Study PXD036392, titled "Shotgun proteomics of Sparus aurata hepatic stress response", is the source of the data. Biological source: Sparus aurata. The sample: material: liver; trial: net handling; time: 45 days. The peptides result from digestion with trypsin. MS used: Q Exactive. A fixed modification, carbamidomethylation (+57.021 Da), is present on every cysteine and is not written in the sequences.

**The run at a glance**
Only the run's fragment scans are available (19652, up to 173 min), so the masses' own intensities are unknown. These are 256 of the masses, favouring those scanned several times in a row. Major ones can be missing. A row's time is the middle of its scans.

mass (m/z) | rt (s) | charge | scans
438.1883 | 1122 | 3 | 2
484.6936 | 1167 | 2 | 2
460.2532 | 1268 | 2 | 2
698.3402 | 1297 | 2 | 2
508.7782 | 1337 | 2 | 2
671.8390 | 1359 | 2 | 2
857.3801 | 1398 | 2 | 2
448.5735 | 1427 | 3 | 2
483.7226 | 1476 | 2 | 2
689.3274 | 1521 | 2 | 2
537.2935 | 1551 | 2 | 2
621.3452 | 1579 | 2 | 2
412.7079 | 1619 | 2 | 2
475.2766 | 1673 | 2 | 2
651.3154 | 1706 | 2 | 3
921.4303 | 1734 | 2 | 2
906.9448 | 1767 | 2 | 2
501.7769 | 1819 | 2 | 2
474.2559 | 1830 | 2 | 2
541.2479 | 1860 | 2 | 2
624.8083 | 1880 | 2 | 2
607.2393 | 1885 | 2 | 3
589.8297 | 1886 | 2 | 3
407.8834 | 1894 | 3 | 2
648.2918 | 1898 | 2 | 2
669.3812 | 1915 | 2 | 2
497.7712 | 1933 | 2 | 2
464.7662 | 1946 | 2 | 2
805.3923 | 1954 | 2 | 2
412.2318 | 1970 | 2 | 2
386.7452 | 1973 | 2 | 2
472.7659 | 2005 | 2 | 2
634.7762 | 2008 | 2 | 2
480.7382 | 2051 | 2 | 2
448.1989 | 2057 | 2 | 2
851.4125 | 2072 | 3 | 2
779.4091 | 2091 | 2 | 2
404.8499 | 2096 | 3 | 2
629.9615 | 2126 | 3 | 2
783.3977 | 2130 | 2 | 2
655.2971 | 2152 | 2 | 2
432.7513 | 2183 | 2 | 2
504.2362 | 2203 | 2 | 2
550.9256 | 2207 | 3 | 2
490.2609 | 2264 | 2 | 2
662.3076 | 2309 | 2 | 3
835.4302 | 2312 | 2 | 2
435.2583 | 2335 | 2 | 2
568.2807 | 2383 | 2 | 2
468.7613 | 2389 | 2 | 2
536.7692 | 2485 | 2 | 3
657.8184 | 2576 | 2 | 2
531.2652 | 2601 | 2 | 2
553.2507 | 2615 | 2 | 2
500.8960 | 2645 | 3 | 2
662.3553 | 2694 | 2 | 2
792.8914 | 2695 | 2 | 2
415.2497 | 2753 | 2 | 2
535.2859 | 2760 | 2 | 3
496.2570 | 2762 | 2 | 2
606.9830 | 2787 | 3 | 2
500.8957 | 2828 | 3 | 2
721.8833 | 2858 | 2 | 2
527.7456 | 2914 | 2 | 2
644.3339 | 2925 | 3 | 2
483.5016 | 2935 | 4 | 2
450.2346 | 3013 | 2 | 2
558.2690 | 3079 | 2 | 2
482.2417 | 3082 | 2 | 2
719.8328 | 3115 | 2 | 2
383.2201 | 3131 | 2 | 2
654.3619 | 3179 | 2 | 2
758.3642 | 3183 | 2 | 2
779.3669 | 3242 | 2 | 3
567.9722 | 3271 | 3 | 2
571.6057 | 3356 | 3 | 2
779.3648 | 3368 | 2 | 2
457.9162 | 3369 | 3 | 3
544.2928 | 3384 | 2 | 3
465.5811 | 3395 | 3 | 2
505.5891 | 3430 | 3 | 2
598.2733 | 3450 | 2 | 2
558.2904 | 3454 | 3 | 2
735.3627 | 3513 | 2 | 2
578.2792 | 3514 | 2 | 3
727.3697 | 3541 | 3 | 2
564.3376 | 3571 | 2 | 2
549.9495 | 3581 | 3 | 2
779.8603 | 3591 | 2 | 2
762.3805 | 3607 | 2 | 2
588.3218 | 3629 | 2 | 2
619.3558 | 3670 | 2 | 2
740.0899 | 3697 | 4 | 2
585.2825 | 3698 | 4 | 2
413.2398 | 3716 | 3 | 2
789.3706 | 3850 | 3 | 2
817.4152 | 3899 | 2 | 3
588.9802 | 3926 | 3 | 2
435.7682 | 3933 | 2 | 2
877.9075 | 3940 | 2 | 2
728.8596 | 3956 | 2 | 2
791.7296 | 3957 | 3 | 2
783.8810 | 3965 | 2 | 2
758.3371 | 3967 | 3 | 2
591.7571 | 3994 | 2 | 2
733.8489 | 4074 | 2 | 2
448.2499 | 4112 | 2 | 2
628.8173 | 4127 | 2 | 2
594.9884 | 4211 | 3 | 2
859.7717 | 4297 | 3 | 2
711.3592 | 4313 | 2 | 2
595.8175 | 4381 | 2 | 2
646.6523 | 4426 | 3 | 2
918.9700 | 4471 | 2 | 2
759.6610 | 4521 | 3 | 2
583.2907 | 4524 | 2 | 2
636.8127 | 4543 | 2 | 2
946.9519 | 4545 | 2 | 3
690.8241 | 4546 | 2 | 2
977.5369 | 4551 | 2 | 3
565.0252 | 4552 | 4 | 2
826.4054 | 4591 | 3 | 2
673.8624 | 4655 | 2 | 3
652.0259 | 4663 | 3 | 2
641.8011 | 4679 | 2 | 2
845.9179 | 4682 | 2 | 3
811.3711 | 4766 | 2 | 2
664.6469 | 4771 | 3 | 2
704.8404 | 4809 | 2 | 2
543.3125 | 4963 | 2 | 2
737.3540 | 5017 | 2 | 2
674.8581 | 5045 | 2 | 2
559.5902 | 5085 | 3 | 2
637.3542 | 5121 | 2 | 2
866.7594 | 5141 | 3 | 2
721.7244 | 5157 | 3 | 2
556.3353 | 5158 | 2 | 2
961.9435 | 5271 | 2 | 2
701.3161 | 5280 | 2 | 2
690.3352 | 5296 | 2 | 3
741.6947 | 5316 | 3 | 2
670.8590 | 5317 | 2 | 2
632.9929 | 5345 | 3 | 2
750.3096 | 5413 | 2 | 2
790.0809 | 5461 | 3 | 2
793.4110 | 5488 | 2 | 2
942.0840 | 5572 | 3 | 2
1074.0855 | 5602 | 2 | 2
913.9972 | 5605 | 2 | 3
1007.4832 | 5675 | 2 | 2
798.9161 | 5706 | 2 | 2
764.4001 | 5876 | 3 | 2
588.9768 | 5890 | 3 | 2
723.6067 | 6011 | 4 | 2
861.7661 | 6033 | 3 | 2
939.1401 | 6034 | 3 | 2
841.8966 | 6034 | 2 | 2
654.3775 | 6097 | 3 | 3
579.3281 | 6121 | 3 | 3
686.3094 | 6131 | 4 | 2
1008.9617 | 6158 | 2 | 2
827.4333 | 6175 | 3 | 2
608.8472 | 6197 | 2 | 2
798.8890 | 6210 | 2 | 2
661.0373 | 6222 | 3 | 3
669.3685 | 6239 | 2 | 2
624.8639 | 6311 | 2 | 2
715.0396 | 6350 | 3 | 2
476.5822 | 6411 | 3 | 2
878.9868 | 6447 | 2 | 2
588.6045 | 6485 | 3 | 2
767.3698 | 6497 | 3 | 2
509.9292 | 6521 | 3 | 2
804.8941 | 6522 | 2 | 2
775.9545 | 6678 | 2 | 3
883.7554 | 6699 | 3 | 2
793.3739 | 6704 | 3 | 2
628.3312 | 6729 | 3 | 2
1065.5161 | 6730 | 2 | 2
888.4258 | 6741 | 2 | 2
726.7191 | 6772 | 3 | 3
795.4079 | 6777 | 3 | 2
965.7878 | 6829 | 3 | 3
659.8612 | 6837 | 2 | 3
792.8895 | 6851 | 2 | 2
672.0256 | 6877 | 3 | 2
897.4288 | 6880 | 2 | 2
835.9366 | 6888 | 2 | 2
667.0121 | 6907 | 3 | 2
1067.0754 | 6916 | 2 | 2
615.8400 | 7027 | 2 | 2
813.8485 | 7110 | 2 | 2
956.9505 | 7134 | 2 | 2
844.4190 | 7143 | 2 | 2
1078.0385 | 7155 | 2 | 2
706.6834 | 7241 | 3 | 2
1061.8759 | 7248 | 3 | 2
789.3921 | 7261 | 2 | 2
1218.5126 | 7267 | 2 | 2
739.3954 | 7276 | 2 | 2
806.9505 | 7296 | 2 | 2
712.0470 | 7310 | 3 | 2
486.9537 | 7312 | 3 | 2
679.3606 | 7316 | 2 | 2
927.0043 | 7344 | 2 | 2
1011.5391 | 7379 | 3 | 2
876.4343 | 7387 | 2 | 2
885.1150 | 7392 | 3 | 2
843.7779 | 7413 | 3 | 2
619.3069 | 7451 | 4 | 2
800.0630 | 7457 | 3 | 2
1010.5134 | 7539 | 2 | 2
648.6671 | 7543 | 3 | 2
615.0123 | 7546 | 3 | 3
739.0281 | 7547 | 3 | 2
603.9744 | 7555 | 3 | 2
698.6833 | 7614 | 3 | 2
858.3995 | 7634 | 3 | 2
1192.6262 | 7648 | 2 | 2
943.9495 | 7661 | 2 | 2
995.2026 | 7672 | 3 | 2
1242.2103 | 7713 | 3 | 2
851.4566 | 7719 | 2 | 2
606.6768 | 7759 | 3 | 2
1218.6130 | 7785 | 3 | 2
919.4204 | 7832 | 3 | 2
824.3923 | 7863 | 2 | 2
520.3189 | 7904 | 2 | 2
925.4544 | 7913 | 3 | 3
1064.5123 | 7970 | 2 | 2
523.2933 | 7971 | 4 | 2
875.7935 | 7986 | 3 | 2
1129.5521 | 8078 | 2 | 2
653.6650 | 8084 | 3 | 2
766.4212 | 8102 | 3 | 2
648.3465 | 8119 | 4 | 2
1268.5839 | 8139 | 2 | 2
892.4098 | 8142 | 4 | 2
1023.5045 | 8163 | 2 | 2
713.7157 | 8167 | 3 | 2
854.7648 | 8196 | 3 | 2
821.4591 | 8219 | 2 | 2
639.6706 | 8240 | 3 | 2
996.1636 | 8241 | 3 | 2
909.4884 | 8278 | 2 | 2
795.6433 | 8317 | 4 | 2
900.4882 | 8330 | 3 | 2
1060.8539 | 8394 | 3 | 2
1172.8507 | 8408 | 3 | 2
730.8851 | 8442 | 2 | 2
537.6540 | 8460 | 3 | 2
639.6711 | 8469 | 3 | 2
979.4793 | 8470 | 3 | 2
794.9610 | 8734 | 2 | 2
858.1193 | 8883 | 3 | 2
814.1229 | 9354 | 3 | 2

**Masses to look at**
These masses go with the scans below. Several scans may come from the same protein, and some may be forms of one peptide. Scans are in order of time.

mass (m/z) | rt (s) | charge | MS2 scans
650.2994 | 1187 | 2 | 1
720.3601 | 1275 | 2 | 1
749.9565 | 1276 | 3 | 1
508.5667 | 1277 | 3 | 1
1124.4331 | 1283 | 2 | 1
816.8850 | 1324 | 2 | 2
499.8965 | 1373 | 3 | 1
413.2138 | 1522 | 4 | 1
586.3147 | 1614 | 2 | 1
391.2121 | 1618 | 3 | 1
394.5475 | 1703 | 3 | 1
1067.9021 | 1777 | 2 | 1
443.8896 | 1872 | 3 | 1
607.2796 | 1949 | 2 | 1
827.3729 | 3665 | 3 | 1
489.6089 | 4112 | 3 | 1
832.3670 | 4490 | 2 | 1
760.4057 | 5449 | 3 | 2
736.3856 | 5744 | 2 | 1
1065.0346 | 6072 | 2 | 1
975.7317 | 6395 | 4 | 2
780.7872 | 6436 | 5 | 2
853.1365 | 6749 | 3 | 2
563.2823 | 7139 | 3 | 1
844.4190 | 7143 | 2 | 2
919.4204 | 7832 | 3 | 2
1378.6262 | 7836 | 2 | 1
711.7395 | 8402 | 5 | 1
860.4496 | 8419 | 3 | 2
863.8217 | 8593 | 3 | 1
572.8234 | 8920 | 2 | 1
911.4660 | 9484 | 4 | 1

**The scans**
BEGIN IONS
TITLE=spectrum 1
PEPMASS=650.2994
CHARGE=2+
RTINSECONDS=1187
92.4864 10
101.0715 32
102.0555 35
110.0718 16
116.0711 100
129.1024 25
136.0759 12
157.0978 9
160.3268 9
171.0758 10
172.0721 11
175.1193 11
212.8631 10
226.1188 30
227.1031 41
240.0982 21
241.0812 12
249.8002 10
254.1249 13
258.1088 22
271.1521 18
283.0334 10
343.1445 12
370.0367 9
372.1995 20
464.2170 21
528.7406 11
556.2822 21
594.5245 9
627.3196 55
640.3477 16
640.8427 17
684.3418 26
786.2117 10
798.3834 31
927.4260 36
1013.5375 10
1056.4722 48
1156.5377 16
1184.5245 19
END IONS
Matches:
- NRTPSAGNEEQP: very strong, 99%
Protein: Small glutamine-rich tetratricopeptide repeat-containing protein alpha (SGTA, A0A671UIG8)
Interpreted peaks: y1 +P at 116.07, b2 +NR at 271.15, b3 +T at 372.20, b5 +PS at 556.28, b6 +A at 627.32, b7 +G at 684.34, b8 +N at 798.38, b9 +E at 927.43, b9^2 at 464.22, b10 +E at 1056.47, b10^2 at 528.74, b11 +Q at 1184.52, y2-18 at 226.12, y2-17 at 227.10, b2-17 at 254.12, a11 at 1156.54, internal GN at 172.07, internal EQ-18 at 240.10, internal EQ at 258.11, imm. Q at 101.07, imm. E at 102.06

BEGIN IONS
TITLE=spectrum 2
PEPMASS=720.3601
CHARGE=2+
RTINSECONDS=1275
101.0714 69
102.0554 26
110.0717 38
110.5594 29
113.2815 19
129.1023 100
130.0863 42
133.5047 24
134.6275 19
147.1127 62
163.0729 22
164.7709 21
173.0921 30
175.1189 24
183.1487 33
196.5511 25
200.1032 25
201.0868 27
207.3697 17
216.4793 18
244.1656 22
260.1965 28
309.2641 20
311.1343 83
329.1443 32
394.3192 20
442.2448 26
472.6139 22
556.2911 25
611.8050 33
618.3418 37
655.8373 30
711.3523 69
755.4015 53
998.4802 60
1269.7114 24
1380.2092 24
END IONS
Matches:
- EAQLDQHQETIK: very strong, 99%
Protein: Golgin A4 (GOLGA4, A0A671YR02)
Interpreted peaks: y1 +K at 147.11, y2 +I at 260.20, y5 +QET at 618.34, y6 +H at 755.40, y8 +DQ at 998.48, y9^2 +L at 556.29, y11^2 +AQ at 655.84, b2 +EA at 201.09, b3 +Q at 329.14, y1-18 at 129.10, y1-17 at 130.09, y10-17^2 at 611.81, b3-18 at 311.13, a1 at 102.06, a2 at 173.09, p-18^2 at 711.35, internal AQ at 200.10, imm. Q at 101.07, imm. H at 110.07

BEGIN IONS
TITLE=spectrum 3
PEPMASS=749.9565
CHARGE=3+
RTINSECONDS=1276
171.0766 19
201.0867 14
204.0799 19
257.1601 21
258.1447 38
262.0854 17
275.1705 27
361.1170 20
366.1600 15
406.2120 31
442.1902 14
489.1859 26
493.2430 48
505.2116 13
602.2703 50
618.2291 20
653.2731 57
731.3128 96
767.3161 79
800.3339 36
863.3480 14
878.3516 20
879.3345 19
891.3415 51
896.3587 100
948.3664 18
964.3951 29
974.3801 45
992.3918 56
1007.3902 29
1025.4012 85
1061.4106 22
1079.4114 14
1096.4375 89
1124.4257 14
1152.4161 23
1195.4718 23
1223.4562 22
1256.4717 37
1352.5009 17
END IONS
Matches:
- LCRGDECTCAEENCSMQK: very strong, 99%
Protein: Complement C3-like (LOC115582874, A0A671YQN5)
Interpreted peaks: y2 +QK at 275.17, y3 +M at 406.21, y4 +S at 493.24, y5 +C at 653.27, y6 +N at 767.32, y7 +E at 896.36, y8 +E at 1025.40, y9 +A at 1096.44, y10 +C at 1256.47, b5 at 602.27, b6 +E at 731.31, b6^2 at 366.16, b7 +C at 891.34, b8 +T at 992.39, b9 +C at 1152.42, b10 +A at 1223.46, b11 +E at 1352.50, y2-18 at 257.16, y2-17 at 258.14, y7-18 at 878.35, y7-17 at 879.33, y8-18 at 1007.39, y9-17 at 1079.41, b8-18 at 974.38, a7 at 863.35, a8 at 964.40, p^2 at 1124.43, internal AE at 201.09, internal CT at 262.09, internal CAE at 361.12, internal CRGD at 489.19

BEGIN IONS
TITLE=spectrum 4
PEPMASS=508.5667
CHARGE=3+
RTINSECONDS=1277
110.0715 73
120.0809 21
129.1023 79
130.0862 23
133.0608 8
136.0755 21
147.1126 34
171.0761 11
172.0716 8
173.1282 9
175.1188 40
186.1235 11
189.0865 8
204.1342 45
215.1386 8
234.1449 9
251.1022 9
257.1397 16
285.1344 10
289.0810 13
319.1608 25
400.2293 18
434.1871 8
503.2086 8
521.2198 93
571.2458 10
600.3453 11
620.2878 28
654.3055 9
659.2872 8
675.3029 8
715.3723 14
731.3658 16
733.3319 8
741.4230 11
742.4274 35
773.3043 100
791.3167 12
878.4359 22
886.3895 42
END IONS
Matches:
- ESTDRSDLVSDDGK: very strong, 99%
Protein: Guanine nucleotide exchange factor MSS4 (RABIF, A0A671YF29)
Interpreted peaks: y1 +K at 147.11, y2 +G at 204.13, y3 +D at 319.16, y4 +D at 434.19, y5 +S at 521.22, y6 +V at 620.29, y12^2 at 654.31, b7 at 791.32, y1-18 at 129.10, y1-17 at 130.09, y2-18 at 186.12, y5-18 at 503.21, b5-18 at 571.25, b7-18 at 773.30, b8-18 at 886.39, a2 at 189.09

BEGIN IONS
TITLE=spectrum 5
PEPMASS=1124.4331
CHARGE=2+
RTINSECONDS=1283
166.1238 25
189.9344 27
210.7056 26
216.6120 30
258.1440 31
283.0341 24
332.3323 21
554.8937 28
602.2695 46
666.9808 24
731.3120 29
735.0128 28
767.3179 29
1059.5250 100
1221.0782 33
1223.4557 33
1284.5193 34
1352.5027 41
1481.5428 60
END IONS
The same neutral mass as scan 3, at another charge and at about the same time. Recurring here: scan 3's b5, b6, b10, b11 and y6.
Matches:
- LCRGDECTCAEENCSMQK: strong, 90%
Protein: Complement C3-like (LOC115582874, A0A671YQN5)
Interpreted peaks: y6 at 767.32, b5 at 602.27, b6 +E at 731.31, b10 at 1223.46, b11 +E at 1352.50, b12 +E at 1481.54, y2-17 at 258.14

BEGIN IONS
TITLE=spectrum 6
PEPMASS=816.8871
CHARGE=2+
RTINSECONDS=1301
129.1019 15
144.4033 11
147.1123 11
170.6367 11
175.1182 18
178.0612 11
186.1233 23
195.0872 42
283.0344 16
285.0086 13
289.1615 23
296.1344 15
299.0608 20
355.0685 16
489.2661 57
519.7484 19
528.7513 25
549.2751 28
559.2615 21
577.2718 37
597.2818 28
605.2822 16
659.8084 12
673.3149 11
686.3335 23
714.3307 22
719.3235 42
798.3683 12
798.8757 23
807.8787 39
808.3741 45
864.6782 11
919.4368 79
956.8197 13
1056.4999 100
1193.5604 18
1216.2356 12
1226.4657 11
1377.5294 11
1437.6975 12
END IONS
Matches:
- (pyro)-QQLSHHTVNGCNVR: strong, 90%
Protein: Fumarylacetoacetase (FAH, A0A671THB9)
Interpreted peaks: y1 +R at 175.12, y5 at 605.28, y6 +N at 719.32, y8 +TV at 919.44, y9 +H at 1056.50, y9^2 at 528.75, y10 +H at 1193.56, y10^2 at 597.28, b5 at 577.27, b6 +H at 714.33, y9-18^2 at 519.75, b5-18 at 559.26, a5 at 549.28, a6 at 686.33, p-18^2 at 807.88, p-17^2 at 808.37

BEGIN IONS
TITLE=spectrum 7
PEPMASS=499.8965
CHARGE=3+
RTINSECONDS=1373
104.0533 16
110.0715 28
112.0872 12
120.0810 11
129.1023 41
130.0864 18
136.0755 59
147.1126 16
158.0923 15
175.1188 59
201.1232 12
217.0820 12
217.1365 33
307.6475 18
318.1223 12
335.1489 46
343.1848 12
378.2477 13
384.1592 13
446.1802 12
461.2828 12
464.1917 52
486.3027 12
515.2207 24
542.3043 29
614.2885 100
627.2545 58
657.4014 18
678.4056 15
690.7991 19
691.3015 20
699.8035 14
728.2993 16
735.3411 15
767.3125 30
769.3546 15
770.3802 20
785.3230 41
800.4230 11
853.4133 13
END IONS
Matches:
- VNREDVGTYECR: very strong, 99%
Protein: Uncharacterized LOC115589959 (LOC115589959, A0A671VAR3)
Interpreted peaks: y1 +R at 175.12, y2 +C at 335.15, y3 +E at 464.19, y4 +Y at 627.25, y5 +T at 728.30, y6 +G at 785.32, y11^2 at 699.80, b5 at 614.29, b5^2 at 307.65, b7 +VG at 770.38, y1-17 at 158.09, y2-17 at 318.12, y3-18 at 446.18, y6-18 at 767.31, y6-18^2 at 384.16, y11-18^2 at 690.80, b8-18 at 853.41, internal NRED at 515.22, imm. R-17 at 112.09, imm. Y at 136.08, y11-18^2+i at 691.30

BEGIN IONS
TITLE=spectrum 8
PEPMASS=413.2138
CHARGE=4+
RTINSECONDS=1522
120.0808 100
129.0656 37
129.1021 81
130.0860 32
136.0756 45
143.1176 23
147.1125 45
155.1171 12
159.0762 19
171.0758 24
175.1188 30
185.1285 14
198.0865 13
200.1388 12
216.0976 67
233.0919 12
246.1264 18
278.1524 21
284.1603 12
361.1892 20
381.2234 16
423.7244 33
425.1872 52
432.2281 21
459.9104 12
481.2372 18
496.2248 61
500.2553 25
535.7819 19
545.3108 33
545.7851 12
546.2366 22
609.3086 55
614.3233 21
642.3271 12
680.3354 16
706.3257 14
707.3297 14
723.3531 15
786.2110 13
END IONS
Matches: unidentified

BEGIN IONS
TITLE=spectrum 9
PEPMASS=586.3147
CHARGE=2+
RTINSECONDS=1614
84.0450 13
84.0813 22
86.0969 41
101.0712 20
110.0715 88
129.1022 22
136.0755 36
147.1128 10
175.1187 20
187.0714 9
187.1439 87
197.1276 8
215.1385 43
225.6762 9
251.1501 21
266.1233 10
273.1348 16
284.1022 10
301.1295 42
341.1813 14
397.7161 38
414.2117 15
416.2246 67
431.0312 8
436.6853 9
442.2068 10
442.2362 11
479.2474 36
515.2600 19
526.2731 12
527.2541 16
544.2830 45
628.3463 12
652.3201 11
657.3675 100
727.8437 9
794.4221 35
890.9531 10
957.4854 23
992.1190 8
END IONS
Matches:
- TIYHLQPSGR: very strong, 99%
Protein: S-adenosylmethionine synthase (MAT1A, A0A671YP32)
Interpreted peaks: y1 +R at 175.12, y4 +PSG at 416.22, y5 +Q at 544.28, y6 +L at 657.37, y7 +H at 794.42, y7^2 at 397.72, y8 +Y at 957.49, y8^2 at 479.25, b2 +TI at 215.14, b4 +YH at 515.26, b5 +L at 628.35, y5-18 at 526.27, y5-17 at 527.25, b2-18 at 197.13, a2 at 187.14, internal HL at 251.15, internal YH-28 at 273.13, internal YH at 301.13, internal IYH at 414.21, imm. Q-17 at 84.05, imm. L/I at 86.10, imm. Q at 101.07, imm. H at 110.07, imm. Y at 136.08

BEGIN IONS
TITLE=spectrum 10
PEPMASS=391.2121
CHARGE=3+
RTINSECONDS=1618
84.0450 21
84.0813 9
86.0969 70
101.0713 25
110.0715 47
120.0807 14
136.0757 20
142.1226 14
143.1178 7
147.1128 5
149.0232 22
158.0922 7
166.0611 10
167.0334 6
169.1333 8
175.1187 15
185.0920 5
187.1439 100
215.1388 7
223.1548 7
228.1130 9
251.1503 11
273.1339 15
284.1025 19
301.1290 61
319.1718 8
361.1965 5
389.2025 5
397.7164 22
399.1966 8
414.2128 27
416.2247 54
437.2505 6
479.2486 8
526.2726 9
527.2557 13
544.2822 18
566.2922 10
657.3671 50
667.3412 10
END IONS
Same neutral mass as scan 9, at another charge and at about the same time. The peaks in common include that scan's b2, y1, y4, y5, y6, y7^2 and y8^2.
Matches:
- TIYHLQPSGR: very strong, 99%
Protein: S-adenosylmethionine synthase (MAT1A, A0A671YP32)
Interpreted peaks: y1 +R at 175.12, y3 +SG at 319.17, y4 +P at 416.22, y5 +Q at 544.28, y6 +L at 657.37, y7^2 +H at 397.72, y8^2 +Y at 479.25, b2 +TI at 215.14, y1-17 at 158.09, y4-17 at 399.20, y5-18 at 526.27, y5-17 at 527.26, y7-17^2 at 389.20, a2 at 187.14, internal PS at 185.09, internal HL-28 at 223.15, internal HL at 251.15, internal YH-28 at 273.13, internal YH at 301.13, internal IYH at 414.21, imm. Q-17 at 84.05, imm. L/I at 86.10, imm. Q at 101.07, imm. H at 110.07, imm. Y at 136.08

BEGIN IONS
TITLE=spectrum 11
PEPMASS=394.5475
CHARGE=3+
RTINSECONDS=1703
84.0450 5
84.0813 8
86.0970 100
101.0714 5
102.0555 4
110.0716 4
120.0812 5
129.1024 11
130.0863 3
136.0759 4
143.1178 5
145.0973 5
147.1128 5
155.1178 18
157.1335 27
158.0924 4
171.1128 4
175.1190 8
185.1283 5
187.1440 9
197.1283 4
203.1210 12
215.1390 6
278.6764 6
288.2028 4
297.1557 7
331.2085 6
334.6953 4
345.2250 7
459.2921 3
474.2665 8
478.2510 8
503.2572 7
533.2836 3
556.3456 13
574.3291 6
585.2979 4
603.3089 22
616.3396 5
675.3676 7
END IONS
Matches:
- (ac)-AITADHIRDK: strong, 90%
Protein: BolA family member 2B (BOLA2B, A0A671URR6)
Interpreted peaks: y1 +K at 147.11, y5^2 at 334.70, y8^2 +TAD at 478.25, y1-18 at 129.10, y1-17 at 130.09, imm. K-17 at 84.08, imm. L/I at 86.10, imm. H at 110.07

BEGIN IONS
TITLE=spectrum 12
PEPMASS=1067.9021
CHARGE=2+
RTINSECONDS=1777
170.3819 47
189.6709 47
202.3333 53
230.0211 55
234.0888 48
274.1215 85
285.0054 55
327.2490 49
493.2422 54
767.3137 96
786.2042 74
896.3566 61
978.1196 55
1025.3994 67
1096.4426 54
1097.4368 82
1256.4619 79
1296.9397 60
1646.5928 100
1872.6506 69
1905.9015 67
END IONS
Matches:
- LCTNECTCAEENCSMQK: very strong, 99%
Protein: a variant or close relative of Complement C3-like (LOC115582874, A0A671YQN5)
Interpreted peaks: y4 at 493.24, y6 +NC at 767.31, y7 +E at 896.36, y8 +E at 1025.40, y9 +A at 1096.44, y10 +C at 1256.46, y13 +ECT at 1646.59, b2 +LC at 274.12

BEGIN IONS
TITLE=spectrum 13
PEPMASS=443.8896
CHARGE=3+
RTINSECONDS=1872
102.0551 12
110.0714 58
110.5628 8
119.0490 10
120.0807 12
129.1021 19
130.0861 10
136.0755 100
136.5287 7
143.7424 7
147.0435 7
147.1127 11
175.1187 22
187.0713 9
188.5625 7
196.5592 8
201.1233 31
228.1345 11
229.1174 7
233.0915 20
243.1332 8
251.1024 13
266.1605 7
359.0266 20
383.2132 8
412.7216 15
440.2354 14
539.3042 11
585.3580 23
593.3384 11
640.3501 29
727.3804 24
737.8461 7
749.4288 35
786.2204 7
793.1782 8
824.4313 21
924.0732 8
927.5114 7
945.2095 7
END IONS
Matches:
- YDLNPSTVHQR: very strong, 99%
Protein: Uncharacterized LOC115589959 (LOC115589959, A0A671VAR3)
Interpreted peaks: y1 +R at 175.12, y3 +HQ at 440.24, y4 +V at 539.30, y5 +T at 640.35, y6 +S at 727.38, y7 +P at 824.43, y7^2 at 412.72, a2 at 251.10, internal TV at 201.12, internal LN at 228.13, internal DL at 229.12, imm. H at 110.07, imm. Y at 136.08

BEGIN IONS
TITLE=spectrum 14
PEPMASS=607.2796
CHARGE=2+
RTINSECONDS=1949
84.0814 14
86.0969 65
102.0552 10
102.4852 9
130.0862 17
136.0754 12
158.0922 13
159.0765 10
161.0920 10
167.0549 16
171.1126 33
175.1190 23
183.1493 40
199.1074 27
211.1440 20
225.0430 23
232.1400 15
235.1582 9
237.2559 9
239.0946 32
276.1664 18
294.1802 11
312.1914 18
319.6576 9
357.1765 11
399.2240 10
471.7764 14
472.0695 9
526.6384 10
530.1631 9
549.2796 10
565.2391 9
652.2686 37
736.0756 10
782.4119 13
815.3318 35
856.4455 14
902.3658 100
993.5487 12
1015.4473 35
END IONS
Matches:
- TPLSYSCETR: very strong, 99%
Protein: Complement C3-like (LOC115582874, A0A671YQN5)
Interpreted peaks: y1 +R at 175.12, y2 +T at 276.17, y4 +CE at 565.24, y5 +S at 652.27, y6 +Y at 815.33, y7 +S at 902.37, y8 +L at 1015.45, b2 +TP at 199.11, b3 +L at 312.19, b4 +S at 399.22, y1-17 at 158.09, b3-18 at 294.18, a2 at 171.11, internal PL-28 at 183.15, internal PL at 211.14, imm. L/I at 86.10, imm. E at 102.06, imm. Y at 136.08

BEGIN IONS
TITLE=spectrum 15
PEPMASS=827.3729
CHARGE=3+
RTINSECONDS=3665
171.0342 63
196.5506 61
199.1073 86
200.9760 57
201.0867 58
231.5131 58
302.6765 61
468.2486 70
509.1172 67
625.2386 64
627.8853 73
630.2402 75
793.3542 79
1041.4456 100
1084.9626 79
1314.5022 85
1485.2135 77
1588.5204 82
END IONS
Matches:
- TPLSYSCETRSEYIGDGSACVK: weak, 60%
Protein: Complement C3-like (LOC115582874, A0A671YQN5), if the peptide is right
Interpreted peaks: y8 at 793.35, y18^2 at 1041.45, y19^2 +S at 1084.96, b2 +TP at 199.11

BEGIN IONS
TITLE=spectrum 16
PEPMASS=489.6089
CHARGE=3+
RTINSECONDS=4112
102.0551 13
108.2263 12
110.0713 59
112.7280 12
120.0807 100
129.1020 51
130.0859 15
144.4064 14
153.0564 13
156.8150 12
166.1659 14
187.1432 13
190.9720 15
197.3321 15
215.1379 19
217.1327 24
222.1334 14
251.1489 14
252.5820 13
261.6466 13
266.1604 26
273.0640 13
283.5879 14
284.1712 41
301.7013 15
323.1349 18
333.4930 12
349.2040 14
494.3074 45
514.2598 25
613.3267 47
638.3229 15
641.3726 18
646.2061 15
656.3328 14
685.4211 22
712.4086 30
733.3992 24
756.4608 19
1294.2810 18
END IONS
Matches:
- QQTLQGVAFPLHK: strong, 90%
Protein: Twinfilin-1 (TWF1, A0A671YCK4)
Interpreted peaks: y2 +HK at 284.17, y4 +PL at 494.31, y5 +F at 641.37, y6 +A at 712.41, b6 at 656.33, y1-18 at 129.10, y1-17 at 130.09, y2-18 at 266.16, b6-18 at 638.32, imm. H at 110.07, imm. F at 120.08

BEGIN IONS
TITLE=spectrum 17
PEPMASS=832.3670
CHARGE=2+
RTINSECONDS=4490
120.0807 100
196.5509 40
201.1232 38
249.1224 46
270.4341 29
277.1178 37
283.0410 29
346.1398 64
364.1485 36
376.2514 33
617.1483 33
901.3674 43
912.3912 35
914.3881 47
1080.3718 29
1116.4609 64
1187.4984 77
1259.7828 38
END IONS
Matches:
- FESLASQFSDCSSAK: strong, 90%
Protein: Peptidyl-prolyl cis-trans isomerase (PIN1, A0A671U947)
Interpreted peaks: y8 at 901.37, y10 +SQ at 1116.46, y11 +A at 1187.50, b2 +FE at 277.12, b3 +S at 364.15, y2-17 at 201.12, b3-18 at 346.14, a2 at 249.12, imm. F at 120.08

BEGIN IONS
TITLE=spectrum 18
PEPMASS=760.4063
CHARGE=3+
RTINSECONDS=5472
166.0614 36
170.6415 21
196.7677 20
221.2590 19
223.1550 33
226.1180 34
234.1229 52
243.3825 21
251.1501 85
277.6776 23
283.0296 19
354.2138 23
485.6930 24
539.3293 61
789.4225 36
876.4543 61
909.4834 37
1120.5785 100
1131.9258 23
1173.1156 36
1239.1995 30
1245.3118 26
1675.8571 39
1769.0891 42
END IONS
Matches:
- LHPQKPMVVEPFSSYPPLGR: strong, 90%
Protein: Elongation factor 1-alpha (LOC115578802, A0A671YVJ2)
Interpreted peaks: y5 at 539.33, y7 +SY at 789.42, y8 +S at 876.45, y10 +PF at 1120.58, y15 at 1675.86, b2 +LH at 251.15, a2 at 223.16, internal PQ at 226.12, internal PQK at 354.21

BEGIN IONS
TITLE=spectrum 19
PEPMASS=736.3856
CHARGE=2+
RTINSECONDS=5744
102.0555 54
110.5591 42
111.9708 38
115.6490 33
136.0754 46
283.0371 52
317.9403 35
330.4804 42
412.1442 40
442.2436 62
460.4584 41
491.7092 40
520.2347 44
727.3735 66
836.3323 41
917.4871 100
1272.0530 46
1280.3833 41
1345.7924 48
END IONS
Matches: unassigned

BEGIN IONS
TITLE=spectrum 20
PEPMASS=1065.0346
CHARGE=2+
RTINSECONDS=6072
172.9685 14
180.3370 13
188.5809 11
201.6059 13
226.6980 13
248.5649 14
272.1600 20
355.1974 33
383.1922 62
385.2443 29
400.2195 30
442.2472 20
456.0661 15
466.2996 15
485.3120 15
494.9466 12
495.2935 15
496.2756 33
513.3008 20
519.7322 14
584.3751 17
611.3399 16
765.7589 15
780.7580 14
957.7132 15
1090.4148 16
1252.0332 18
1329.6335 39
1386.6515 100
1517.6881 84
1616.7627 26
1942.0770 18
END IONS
Matches:
- QTGLLVMGPENSQYYTTVK: strong, 90%
Protein: Peroxisomal sarcosine oxidase (PIPOX, A0A671X410)
Interpreted peaks: y5 at 611.34, y11 at 1329.63, y12 +G at 1386.65, y13 +M at 1517.69, y14 +V at 1616.76, b4 at 400.22, b5 +L at 513.30, b4-17 at 383.19, b5-18 at 495.29, b5-17 at 496.28, a5 at 485.31, internal TGL at 272.16, internal TGLL at 385.24

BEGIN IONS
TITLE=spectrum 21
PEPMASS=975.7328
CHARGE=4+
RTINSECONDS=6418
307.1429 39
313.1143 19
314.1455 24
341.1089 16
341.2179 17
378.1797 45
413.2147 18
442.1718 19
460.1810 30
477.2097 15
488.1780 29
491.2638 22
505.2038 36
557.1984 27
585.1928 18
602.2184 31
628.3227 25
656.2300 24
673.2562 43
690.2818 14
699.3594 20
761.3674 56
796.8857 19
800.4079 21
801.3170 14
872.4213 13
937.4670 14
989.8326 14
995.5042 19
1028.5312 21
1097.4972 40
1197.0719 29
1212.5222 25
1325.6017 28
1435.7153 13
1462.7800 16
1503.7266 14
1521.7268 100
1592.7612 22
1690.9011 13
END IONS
Matches:
- GADNFNAQVIILNHPGQINAGYAPVLDCHTAHIACK: strong, 90%
Protein: Elongation factor 1-alpha (LOC115578802, A0A671YVJ2)
Interpreted peaks: y2 +CK at 307.14, y3 +A at 378.18, y4 +I at 491.26, y5 +H at 628.32, y6 +A at 699.36, y7 +T at 800.41, y8 +H at 937.47, y9 +C at 1097.50, y10 +D at 1212.52, y11 +L at 1325.60, y13 +PV at 1521.73, y13^2 at 761.37, y14 +A at 1592.76, y14^2 at 796.89, y22^2 at 1197.07, y26^2 at 1435.72, b5 at 505.20, b7 +NA at 690.28, y13-18 at 1503.73, b4-17 at 341.11, b5-17 at 488.18, b6-17 at 602.22, b7-17 at 673.26, b8-17 at 801.32, a5 at 477.21, internal NAQ at 314.15, internal QVI at 341.22, internal NAQV at 413.21

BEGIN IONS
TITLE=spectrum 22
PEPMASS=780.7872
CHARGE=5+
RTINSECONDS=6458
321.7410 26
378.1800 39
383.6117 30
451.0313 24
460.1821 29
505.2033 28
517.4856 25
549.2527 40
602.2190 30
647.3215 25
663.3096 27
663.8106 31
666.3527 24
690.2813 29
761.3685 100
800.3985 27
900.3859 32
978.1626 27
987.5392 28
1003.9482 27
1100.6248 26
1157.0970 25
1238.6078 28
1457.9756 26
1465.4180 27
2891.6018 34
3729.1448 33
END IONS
The same neutral mass as scan 21, at another charge. Shared peaks include scan 21's b5, b7, y3, y7 and y13^2.
Matches:
- GADNFNAQVIILNHPGQINAGYAPVLDCHTAHIACK: weak, 60%
Protein: Elongation factor 1-alpha (LOC115578802, A0A671YVJ2), if the peptide is right
Interpreted peaks: y3 +ACK at 378.18, y7 at 800.40, y9^2 +CH at 549.25, y11^2 +LD at 663.31, y13^2 +PV at 761.37, b5 at 505.20, b7 +NA at 690.28, b24^2 at 1238.61, b6-17 at 602.22, b9-17 at 900.39, y11^2+i at 663.81

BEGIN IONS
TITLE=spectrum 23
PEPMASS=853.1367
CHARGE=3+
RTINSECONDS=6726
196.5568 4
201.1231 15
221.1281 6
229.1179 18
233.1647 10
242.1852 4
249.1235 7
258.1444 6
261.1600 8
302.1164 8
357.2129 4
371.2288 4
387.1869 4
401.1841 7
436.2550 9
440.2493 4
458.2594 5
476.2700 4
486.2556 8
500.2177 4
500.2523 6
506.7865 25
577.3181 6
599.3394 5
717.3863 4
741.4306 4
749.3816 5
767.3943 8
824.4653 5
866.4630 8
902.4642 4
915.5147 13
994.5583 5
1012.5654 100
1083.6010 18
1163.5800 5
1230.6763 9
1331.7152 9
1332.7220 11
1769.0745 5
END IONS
Matches:
- VETGVLKPGM(ox)VVTFAPPQLTTEVK: strong, 90%
Protein: Elongation factor 1-alpha (LOC115578802, A0A671YVJ2)
Interpreted peaks: y4 at 476.27, y5 +T at 577.32, y8 +PQL at 915.51, y8^2 at 458.26, y9 +P at 1012.57, y9^2 at 506.79, y10 +A at 1083.60, y11 +F at 1230.68, y12 +T at 1331.72, b2 +VE at 229.12, b4 +TG at 387.19, b5 +V at 486.26, b6 +L at 599.34, y3-18 at 357.21, y9-18 at 994.56, a2 at 201.12, internal TF-28 at 221.13, internal LK at 242.19, internal TF at 249.12, internal TGV at 258.14, internal PGM(ox) at 302.12, internal TGVL at 371.23, internal PGM(ox)V at 401.18, internal PPQL at 436.26, internal PQLT at 440.25, internal PGM(ox)VV at 500.25, y12+i at 1332.72

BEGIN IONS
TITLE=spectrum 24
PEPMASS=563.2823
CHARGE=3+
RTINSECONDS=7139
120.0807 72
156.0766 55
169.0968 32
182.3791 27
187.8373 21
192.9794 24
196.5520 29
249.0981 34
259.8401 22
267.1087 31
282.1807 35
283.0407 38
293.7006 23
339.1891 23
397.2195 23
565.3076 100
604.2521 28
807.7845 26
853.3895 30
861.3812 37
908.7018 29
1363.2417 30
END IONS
Matches:
- VGFGTCVGTIMPALQH: weak, 60%
Protein: Fumarylacetoacetase (FAH, A0A671THB9), if the peptide is right
Interpreted peaks: y1 +H at 156.08, y3 +LQ at 397.22, y5 +PA at 565.31, y2-17 at 267.11, b6-18 at 604.25, b9-18 at 861.38, internal PA at 169.10, internal PAL at 282.18, imm. F at 120.08

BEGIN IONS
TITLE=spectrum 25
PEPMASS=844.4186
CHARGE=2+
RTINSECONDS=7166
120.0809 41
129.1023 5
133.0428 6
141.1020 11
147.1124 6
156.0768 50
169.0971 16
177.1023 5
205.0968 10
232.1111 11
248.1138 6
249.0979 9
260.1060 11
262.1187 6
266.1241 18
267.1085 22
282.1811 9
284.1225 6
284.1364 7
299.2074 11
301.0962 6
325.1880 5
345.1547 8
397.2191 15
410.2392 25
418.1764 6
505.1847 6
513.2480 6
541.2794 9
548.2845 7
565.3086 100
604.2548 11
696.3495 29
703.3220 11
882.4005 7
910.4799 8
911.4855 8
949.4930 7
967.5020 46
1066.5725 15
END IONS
Matches:
- VGFGTCVGTIMPALQH: very strong, 99%
Protein: Fumarylacetoacetase (FAH, A0A671THB9)
Interpreted peaks: y1 +H at 156.08, y2 +Q at 284.14, y3 +L at 397.22, y5 +PA at 565.31, y6 +M at 696.35, y8 +TI at 910.48, y9 +G at 967.50, y10 +V at 1066.57, y2-18 at 266.12, y2-17 at 267.11, y5-17 at 548.28, y9-18 at 949.49, b6-18 at 604.25, b7-18 at 703.32, a2 at 129.10, internal PA-28 at 141.10, internal PA at 169.10, internal GF-28 at 177.10, internal GF at 205.10, internal CV-28 at 232.11, internal CV at 260.11, internal GFG at 262.12, internal PAL at 282.18, internal PALQ at 410.24, internal GTCV at 418.18, imm. F at 120.08, imm. C(cam) at 133.04, y8+i at 911.49

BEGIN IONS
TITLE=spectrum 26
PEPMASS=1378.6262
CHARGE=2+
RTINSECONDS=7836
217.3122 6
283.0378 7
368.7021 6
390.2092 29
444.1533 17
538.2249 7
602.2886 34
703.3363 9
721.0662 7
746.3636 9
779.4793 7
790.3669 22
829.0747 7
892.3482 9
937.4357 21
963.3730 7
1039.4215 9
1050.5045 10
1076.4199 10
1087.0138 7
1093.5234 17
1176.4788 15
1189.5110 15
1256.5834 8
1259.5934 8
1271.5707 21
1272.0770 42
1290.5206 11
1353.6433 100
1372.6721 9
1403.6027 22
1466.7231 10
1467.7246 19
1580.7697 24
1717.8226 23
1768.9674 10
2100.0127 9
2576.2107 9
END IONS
Matches:
- VDPACDFSFHNLPYGVFSTPDNTR: very strong, 99%
Protein: Fumarylacetoacetase (FAH, A0A671THB9)
Interpreted peaks: y3 +NTR at 390.21, y5 +PD at 602.29, y6 +T at 703.34, y7 +S at 790.37, y8 +F at 937.44, y10 +GV at 1093.52, y11 +Y at 1256.58, y12 +P at 1353.64, y13 +L at 1466.72, y14 +N at 1580.77, y15 +H at 1717.82, y22^2 at 1271.57, b8 at 892.35, b9 +F at 1039.42, b10 +H at 1176.48, b11 +N at 1290.52, b12 +L at 1403.60, internal DPAC at 444.15, y22^2+i at 1272.08

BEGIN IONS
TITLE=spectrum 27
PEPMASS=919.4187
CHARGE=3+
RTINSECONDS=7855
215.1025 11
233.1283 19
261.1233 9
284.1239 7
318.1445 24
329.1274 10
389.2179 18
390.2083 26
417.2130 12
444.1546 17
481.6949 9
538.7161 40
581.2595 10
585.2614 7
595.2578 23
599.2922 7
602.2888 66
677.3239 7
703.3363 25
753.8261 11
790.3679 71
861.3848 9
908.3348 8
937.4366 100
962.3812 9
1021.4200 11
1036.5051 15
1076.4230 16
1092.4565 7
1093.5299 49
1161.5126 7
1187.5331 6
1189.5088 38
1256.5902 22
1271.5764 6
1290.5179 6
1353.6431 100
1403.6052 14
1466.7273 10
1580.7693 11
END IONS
The same neutral mass as scan 26, at another charge and at about the same time. Recurring here: scan 26's y7, y8, y10, y11, y12, y13, y14 and y22^2.
Matches:
- VDPACDFSFHNLPYGVFSTPDNTR: very strong, 99%
Protein: Fumarylacetoacetase (FAH, A0A671THB9)
Interpreted peaks: y3 +NTR at 390.21, y5 +PD at 602.29, y6 +T at 703.34, y7 +S at 790.37, y8 +F at 937.44, y9 +V at 1036.51, y10 +G at 1093.53, y11 +Y at 1256.59, y12 +P at 1353.64, y12^2 at 677.32, y13 +L at 1466.73, y14 +N at 1580.77, y20^2 at 1187.53, y22^2 +PA at 1271.58, b2 +VD at 215.10, b11 at 1290.52, b12 +L at 1403.61, y5-17 at 585.26, internal PY-28 at 233.13, internal PY at 261.12, internal DPA at 284.12, internal PYG at 318.14, internal PAC at 329.13, internal PYGV at 417.21, internal DPAC at 444.15

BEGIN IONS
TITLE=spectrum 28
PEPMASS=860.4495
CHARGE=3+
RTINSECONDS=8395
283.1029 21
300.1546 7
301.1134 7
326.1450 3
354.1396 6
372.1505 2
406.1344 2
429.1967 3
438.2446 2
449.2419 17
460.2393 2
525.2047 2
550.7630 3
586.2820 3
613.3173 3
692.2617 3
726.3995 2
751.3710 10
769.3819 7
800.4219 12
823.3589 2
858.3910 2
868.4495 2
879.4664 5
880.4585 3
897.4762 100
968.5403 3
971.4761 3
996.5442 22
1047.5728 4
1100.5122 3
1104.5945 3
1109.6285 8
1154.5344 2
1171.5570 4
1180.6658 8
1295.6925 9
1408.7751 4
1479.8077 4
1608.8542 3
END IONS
Matches:
- EGNANGTTLLEALDAIVPPSRPTDK: very strong, 99%
Protein: Elongation factor 1-alpha (LOC115578802, A0A671YVJ2)
Interpreted peaks: y4 at 460.24, y7 +PSR at 800.42, y8 +P at 897.48, y8^2 at 449.24, y9 +V at 996.54, y10 +I at 1109.63, y11 +A at 1180.67, y12 +D at 1295.69, y13 +L at 1408.78, y14 +A at 1479.81, y15 +E at 1608.85, y18^2 +TLL at 968.54, y20^2 +GT at 1047.57, y21^2 +N at 1104.59, b3 +EGN at 301.11, b4 +A at 372.15, b9 at 858.39, b10 +L at 971.48, b11 +E at 1100.51, b12 +A at 1171.56, y8-18 at 879.47, b3-18 at 283.10, b4-18 at 354.14, b6-18 at 525.20, b12-17 at 1154.53, internal ALD at 300.15, internal EALD at 429.20, internal PPSR at 438.24

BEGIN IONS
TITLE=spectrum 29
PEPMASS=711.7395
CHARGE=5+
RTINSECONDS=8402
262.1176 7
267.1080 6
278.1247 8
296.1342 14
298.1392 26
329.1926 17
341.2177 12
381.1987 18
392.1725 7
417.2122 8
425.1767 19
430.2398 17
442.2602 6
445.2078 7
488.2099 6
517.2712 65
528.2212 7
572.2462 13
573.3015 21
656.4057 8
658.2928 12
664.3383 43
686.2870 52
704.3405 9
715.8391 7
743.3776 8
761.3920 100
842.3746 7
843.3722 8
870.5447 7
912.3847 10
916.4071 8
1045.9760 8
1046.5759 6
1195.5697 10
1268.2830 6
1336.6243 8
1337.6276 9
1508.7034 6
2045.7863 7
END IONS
Matches:
- SAHEFNPENFLDEKGEFVKPEAFMPFSTGPR: strong, 90%
Protein: Cytochrome P450, family 2, subfamily X, polypeptide 9 (LOC115586055, A0A671VJ39)
Interpreted peaks: y3 +GPR at 329.19, y4 +T at 430.24, y5 +S at 517.27, y6 +F at 664.34, y7 +P at 761.39, y7^2 at 381.20, y12 at 1336.62, b3 +SAH at 296.13, b4 +E at 425.18, b5 +F at 572.25, b6 +N at 686.29, b7^2 +P at 392.17, b8 +E at 912.38, b18^2 at 1045.98, y7-18 at 743.38, b3-18 at 278.12, a6 at 658.29, internal FN at 262.12, internal HE at 267.11, internal PEA at 298.14, internal PEAF at 445.21, internal EFNP at 488.21, internal HEFN at 528.22, y12+i at 1337.63

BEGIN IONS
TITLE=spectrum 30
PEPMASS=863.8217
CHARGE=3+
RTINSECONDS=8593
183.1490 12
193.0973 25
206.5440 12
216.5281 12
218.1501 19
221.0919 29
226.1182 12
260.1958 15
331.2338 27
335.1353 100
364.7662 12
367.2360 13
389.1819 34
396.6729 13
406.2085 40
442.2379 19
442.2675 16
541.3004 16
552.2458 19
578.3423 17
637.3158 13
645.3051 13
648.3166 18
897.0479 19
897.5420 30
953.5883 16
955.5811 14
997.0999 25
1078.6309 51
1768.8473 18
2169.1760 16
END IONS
Matches:
- YGNVYSIFIGPRPAVVINGLQALK: strong, 90%
Protein: Cytochrome P450, family 2, subfamily X, polypeptide 9 (LOC115586055, A0A671VJ39)
Interpreted peaks: y2 +LK at 260.20, y3 +A at 331.23, y17^2 at 897.05, y18^2 +I at 953.59, y19^2 +S at 997.10, y20^2 +Y at 1078.63, b2 +YG at 221.09, b3 +N at 335.14, y4-17 at 442.27, a2 at 193.10, internal PAVV at 367.24, y17^2+i at 897.54

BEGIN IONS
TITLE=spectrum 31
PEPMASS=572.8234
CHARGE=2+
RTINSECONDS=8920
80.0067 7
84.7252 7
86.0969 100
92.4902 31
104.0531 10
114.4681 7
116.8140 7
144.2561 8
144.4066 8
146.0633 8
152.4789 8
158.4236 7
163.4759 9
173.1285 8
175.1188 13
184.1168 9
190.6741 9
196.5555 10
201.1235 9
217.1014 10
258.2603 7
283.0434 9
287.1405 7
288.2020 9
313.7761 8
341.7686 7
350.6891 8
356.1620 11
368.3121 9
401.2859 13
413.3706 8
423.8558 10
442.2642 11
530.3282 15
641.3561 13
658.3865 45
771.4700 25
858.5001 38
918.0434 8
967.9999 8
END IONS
Matches:
- (ac)-MLSIQELIR: very strong, 99%
Protein: Thymidine phosphorylase (TYMP, A0A671W9R7)
Interpreted peaks: y1 +R at 175.12, y2 +I at 288.20, y3 +L at 401.29, y4 +E at 530.33, y5 +Q at 658.39, y6 +I at 771.47, y7 +S at 858.50, b2 +(ac)-ML at 287.14, y5-17 at 641.36, b3-18 at 356.16, a1 at 146.06, internal LS-28 at 173.13, internal LS at 201.12, internal LSIQ at 442.26, imm. L/I at 86.10, imm. M at 104.05

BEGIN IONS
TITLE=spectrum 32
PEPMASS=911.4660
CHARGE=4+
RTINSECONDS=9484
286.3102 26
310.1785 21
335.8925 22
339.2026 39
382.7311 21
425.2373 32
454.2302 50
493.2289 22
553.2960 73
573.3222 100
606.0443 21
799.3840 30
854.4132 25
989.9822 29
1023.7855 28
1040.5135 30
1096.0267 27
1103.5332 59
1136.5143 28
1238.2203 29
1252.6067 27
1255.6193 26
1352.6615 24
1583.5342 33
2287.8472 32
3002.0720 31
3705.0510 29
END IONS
Matches:
- VDPAAVVEAAAEEVLVTATVPLVDASPGNFDPEVTK with a sodium ion in place of a proton (+21.982 Da) (unlocalised): weak, 40%
Protein: Ribosome binding protein 1b (LOC115581698, A0A671V3Q8), if the peptide is right
Interpreted peaks: y5 at 573.32, y10 at 1103.53, y16^2 at 854.41, y19^2 +ATV at 989.98, y20^2 +T at 1040.51, b5 at 454.23, b6 +V at 553.30, b13 at 1252.61, internal PAAV at 339.20

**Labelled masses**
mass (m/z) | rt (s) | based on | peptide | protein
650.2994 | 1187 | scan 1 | NRTPSAGNEEQP | SGTA
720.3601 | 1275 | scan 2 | EAQLDQHQETIK | GOLGA4
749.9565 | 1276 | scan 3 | LCRGDECTCAEENCSMQK | Complement C3-like (A0A671YQN5)
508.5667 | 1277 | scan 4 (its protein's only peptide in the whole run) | ESTDRSDLVSDDGK | RABIF (rests on one peptide)
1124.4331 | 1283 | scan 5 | LCRGDECTCAEENCSMQK | Complement C3-like (A0A671YQN5)
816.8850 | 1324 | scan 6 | (pyro)-QQLSHHTVNGCNVR | FAH
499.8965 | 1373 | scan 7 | VNREDVGTYECR | Uncharacterized LOC115589959 (A0A671VAR3)
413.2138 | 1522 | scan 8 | unknown | -
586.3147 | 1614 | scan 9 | TIYHLQPSGR | MAT1A
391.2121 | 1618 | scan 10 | TIYHLQPSGR | MAT1A
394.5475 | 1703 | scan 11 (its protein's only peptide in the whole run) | (ac)-AITADHIRDK | BOLA2B (rests on one peptide)
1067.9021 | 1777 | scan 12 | LCTNECTCAEENCSMQK | a variant or close relative of Complement C3-like (A0A671YQN5)
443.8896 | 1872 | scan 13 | YDLNPSTVHQR | Uncharacterized LOC115589959 (A0A671VAR3)
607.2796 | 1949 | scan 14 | TPLSYSCETR | Complement C3-like (A0A671YQN5)
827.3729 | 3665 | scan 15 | TPLSYSCETRSEYIGDGSACVK (uncertain) | Complement C3-like (A0A671YQN5), if the peptide is right
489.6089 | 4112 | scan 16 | QQTLQGVAFPLHK | TWF1
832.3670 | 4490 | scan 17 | FESLASQFSDCSSAK | PIN1
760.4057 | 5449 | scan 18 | LHPQKPMVVEPFSSYPPLGR | Elongation factor 1-alpha (A0A671YVJ2)
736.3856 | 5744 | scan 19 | unknown | -
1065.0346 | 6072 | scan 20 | QTGLLVMGPENSQYYTTVK | PIPOX
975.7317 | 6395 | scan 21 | GADNFNAQVIILNHPGQINAGYAPVLDCHTAHIACK | Elongation factor 1-alpha (A0A671YVJ2)
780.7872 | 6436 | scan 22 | GADNFNAQVIILNHPGQINAGYAPVLDCHTAHIACK (uncertain) | Elongation factor 1-alpha (A0A671YVJ2), if the peptide is right
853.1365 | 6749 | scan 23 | VETGVLKPGM(ox)VVTFAPPQLTTEVK | Elongation factor 1-alpha (A0A671YVJ2)
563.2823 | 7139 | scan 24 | VGFGTCVGTIMPALQH (uncertain) | FAH, if the peptide is right
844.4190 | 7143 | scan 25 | VGFGTCVGTIMPALQH | FAH
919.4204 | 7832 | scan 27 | VDPACDFSFHNLPYGVFSTPDNTR | FAH
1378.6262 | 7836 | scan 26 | VDPACDFSFHNLPYGVFSTPDNTR | FAH
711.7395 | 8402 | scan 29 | SAHEFNPENFLDEKGEFVKPEAFMPFSTGPR | Cytochrome P450, family 2, subfamily X, polypeptide 9 (A0A671VJ39)
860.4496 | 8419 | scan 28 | EGNANGTTLLEALDAIVPPSRPTDK | Elongation factor 1-alpha (A0A671YVJ2)
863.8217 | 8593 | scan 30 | YGNVYSIFIGPRPAVVINGLQALK | Cytochrome P450, family 2, subfamily X, polypeptide 9 (A0A671VJ39)
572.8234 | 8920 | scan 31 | (ac)-MLSIQELIR | TYMP
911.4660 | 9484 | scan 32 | VDPAAVVEAAAEEVLVTATVPLVDASPGNFDPEVTK plus a sodium ion in place of a proton (+21.982 Da), site not determined (only a guess) | Ribosome binding protein 1b (A0A671V3Q8), if the peptide is right

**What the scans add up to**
- Scans 3, 5, 12 and 14: 3 peptides of Complement C3-like (LOC115582874, A0A671YQN5) or of its close relatives. Scan 15 may belong here too.
- Scans 6, 25, 26 and 27: 3 peptides of Fumarylacetoacetase (FAH, A0A671THB9). These scans cover residues 6-29, 328-341 and 403-418 of its 418 residues. Scan 24 may belong here too.
- Scans 7 and 13: 2 peptides of Uncharacterized LOC115589959 (LOC115589959, A0A671VAR3). These scans cover residues 104-115 and 289-299 of its 764 residues.
- Scans 18, 21, 23 and 28: 4 peptides of Elongation factor 1-alpha (LOC115578802, A0A671YVJ2). These scans cover residues 220-244, 267-290, 336-371 and 404-423 of its 462 residues. Scan 22 may belong here too.
- Scans 29 and 30: 2 peptides of Cytochrome P450, family 2, subfamily X, polypeptide 9 (LOC115586055, A0A671VJ39). These scans cover residues 60-83 and 408-438 of its 494 residues.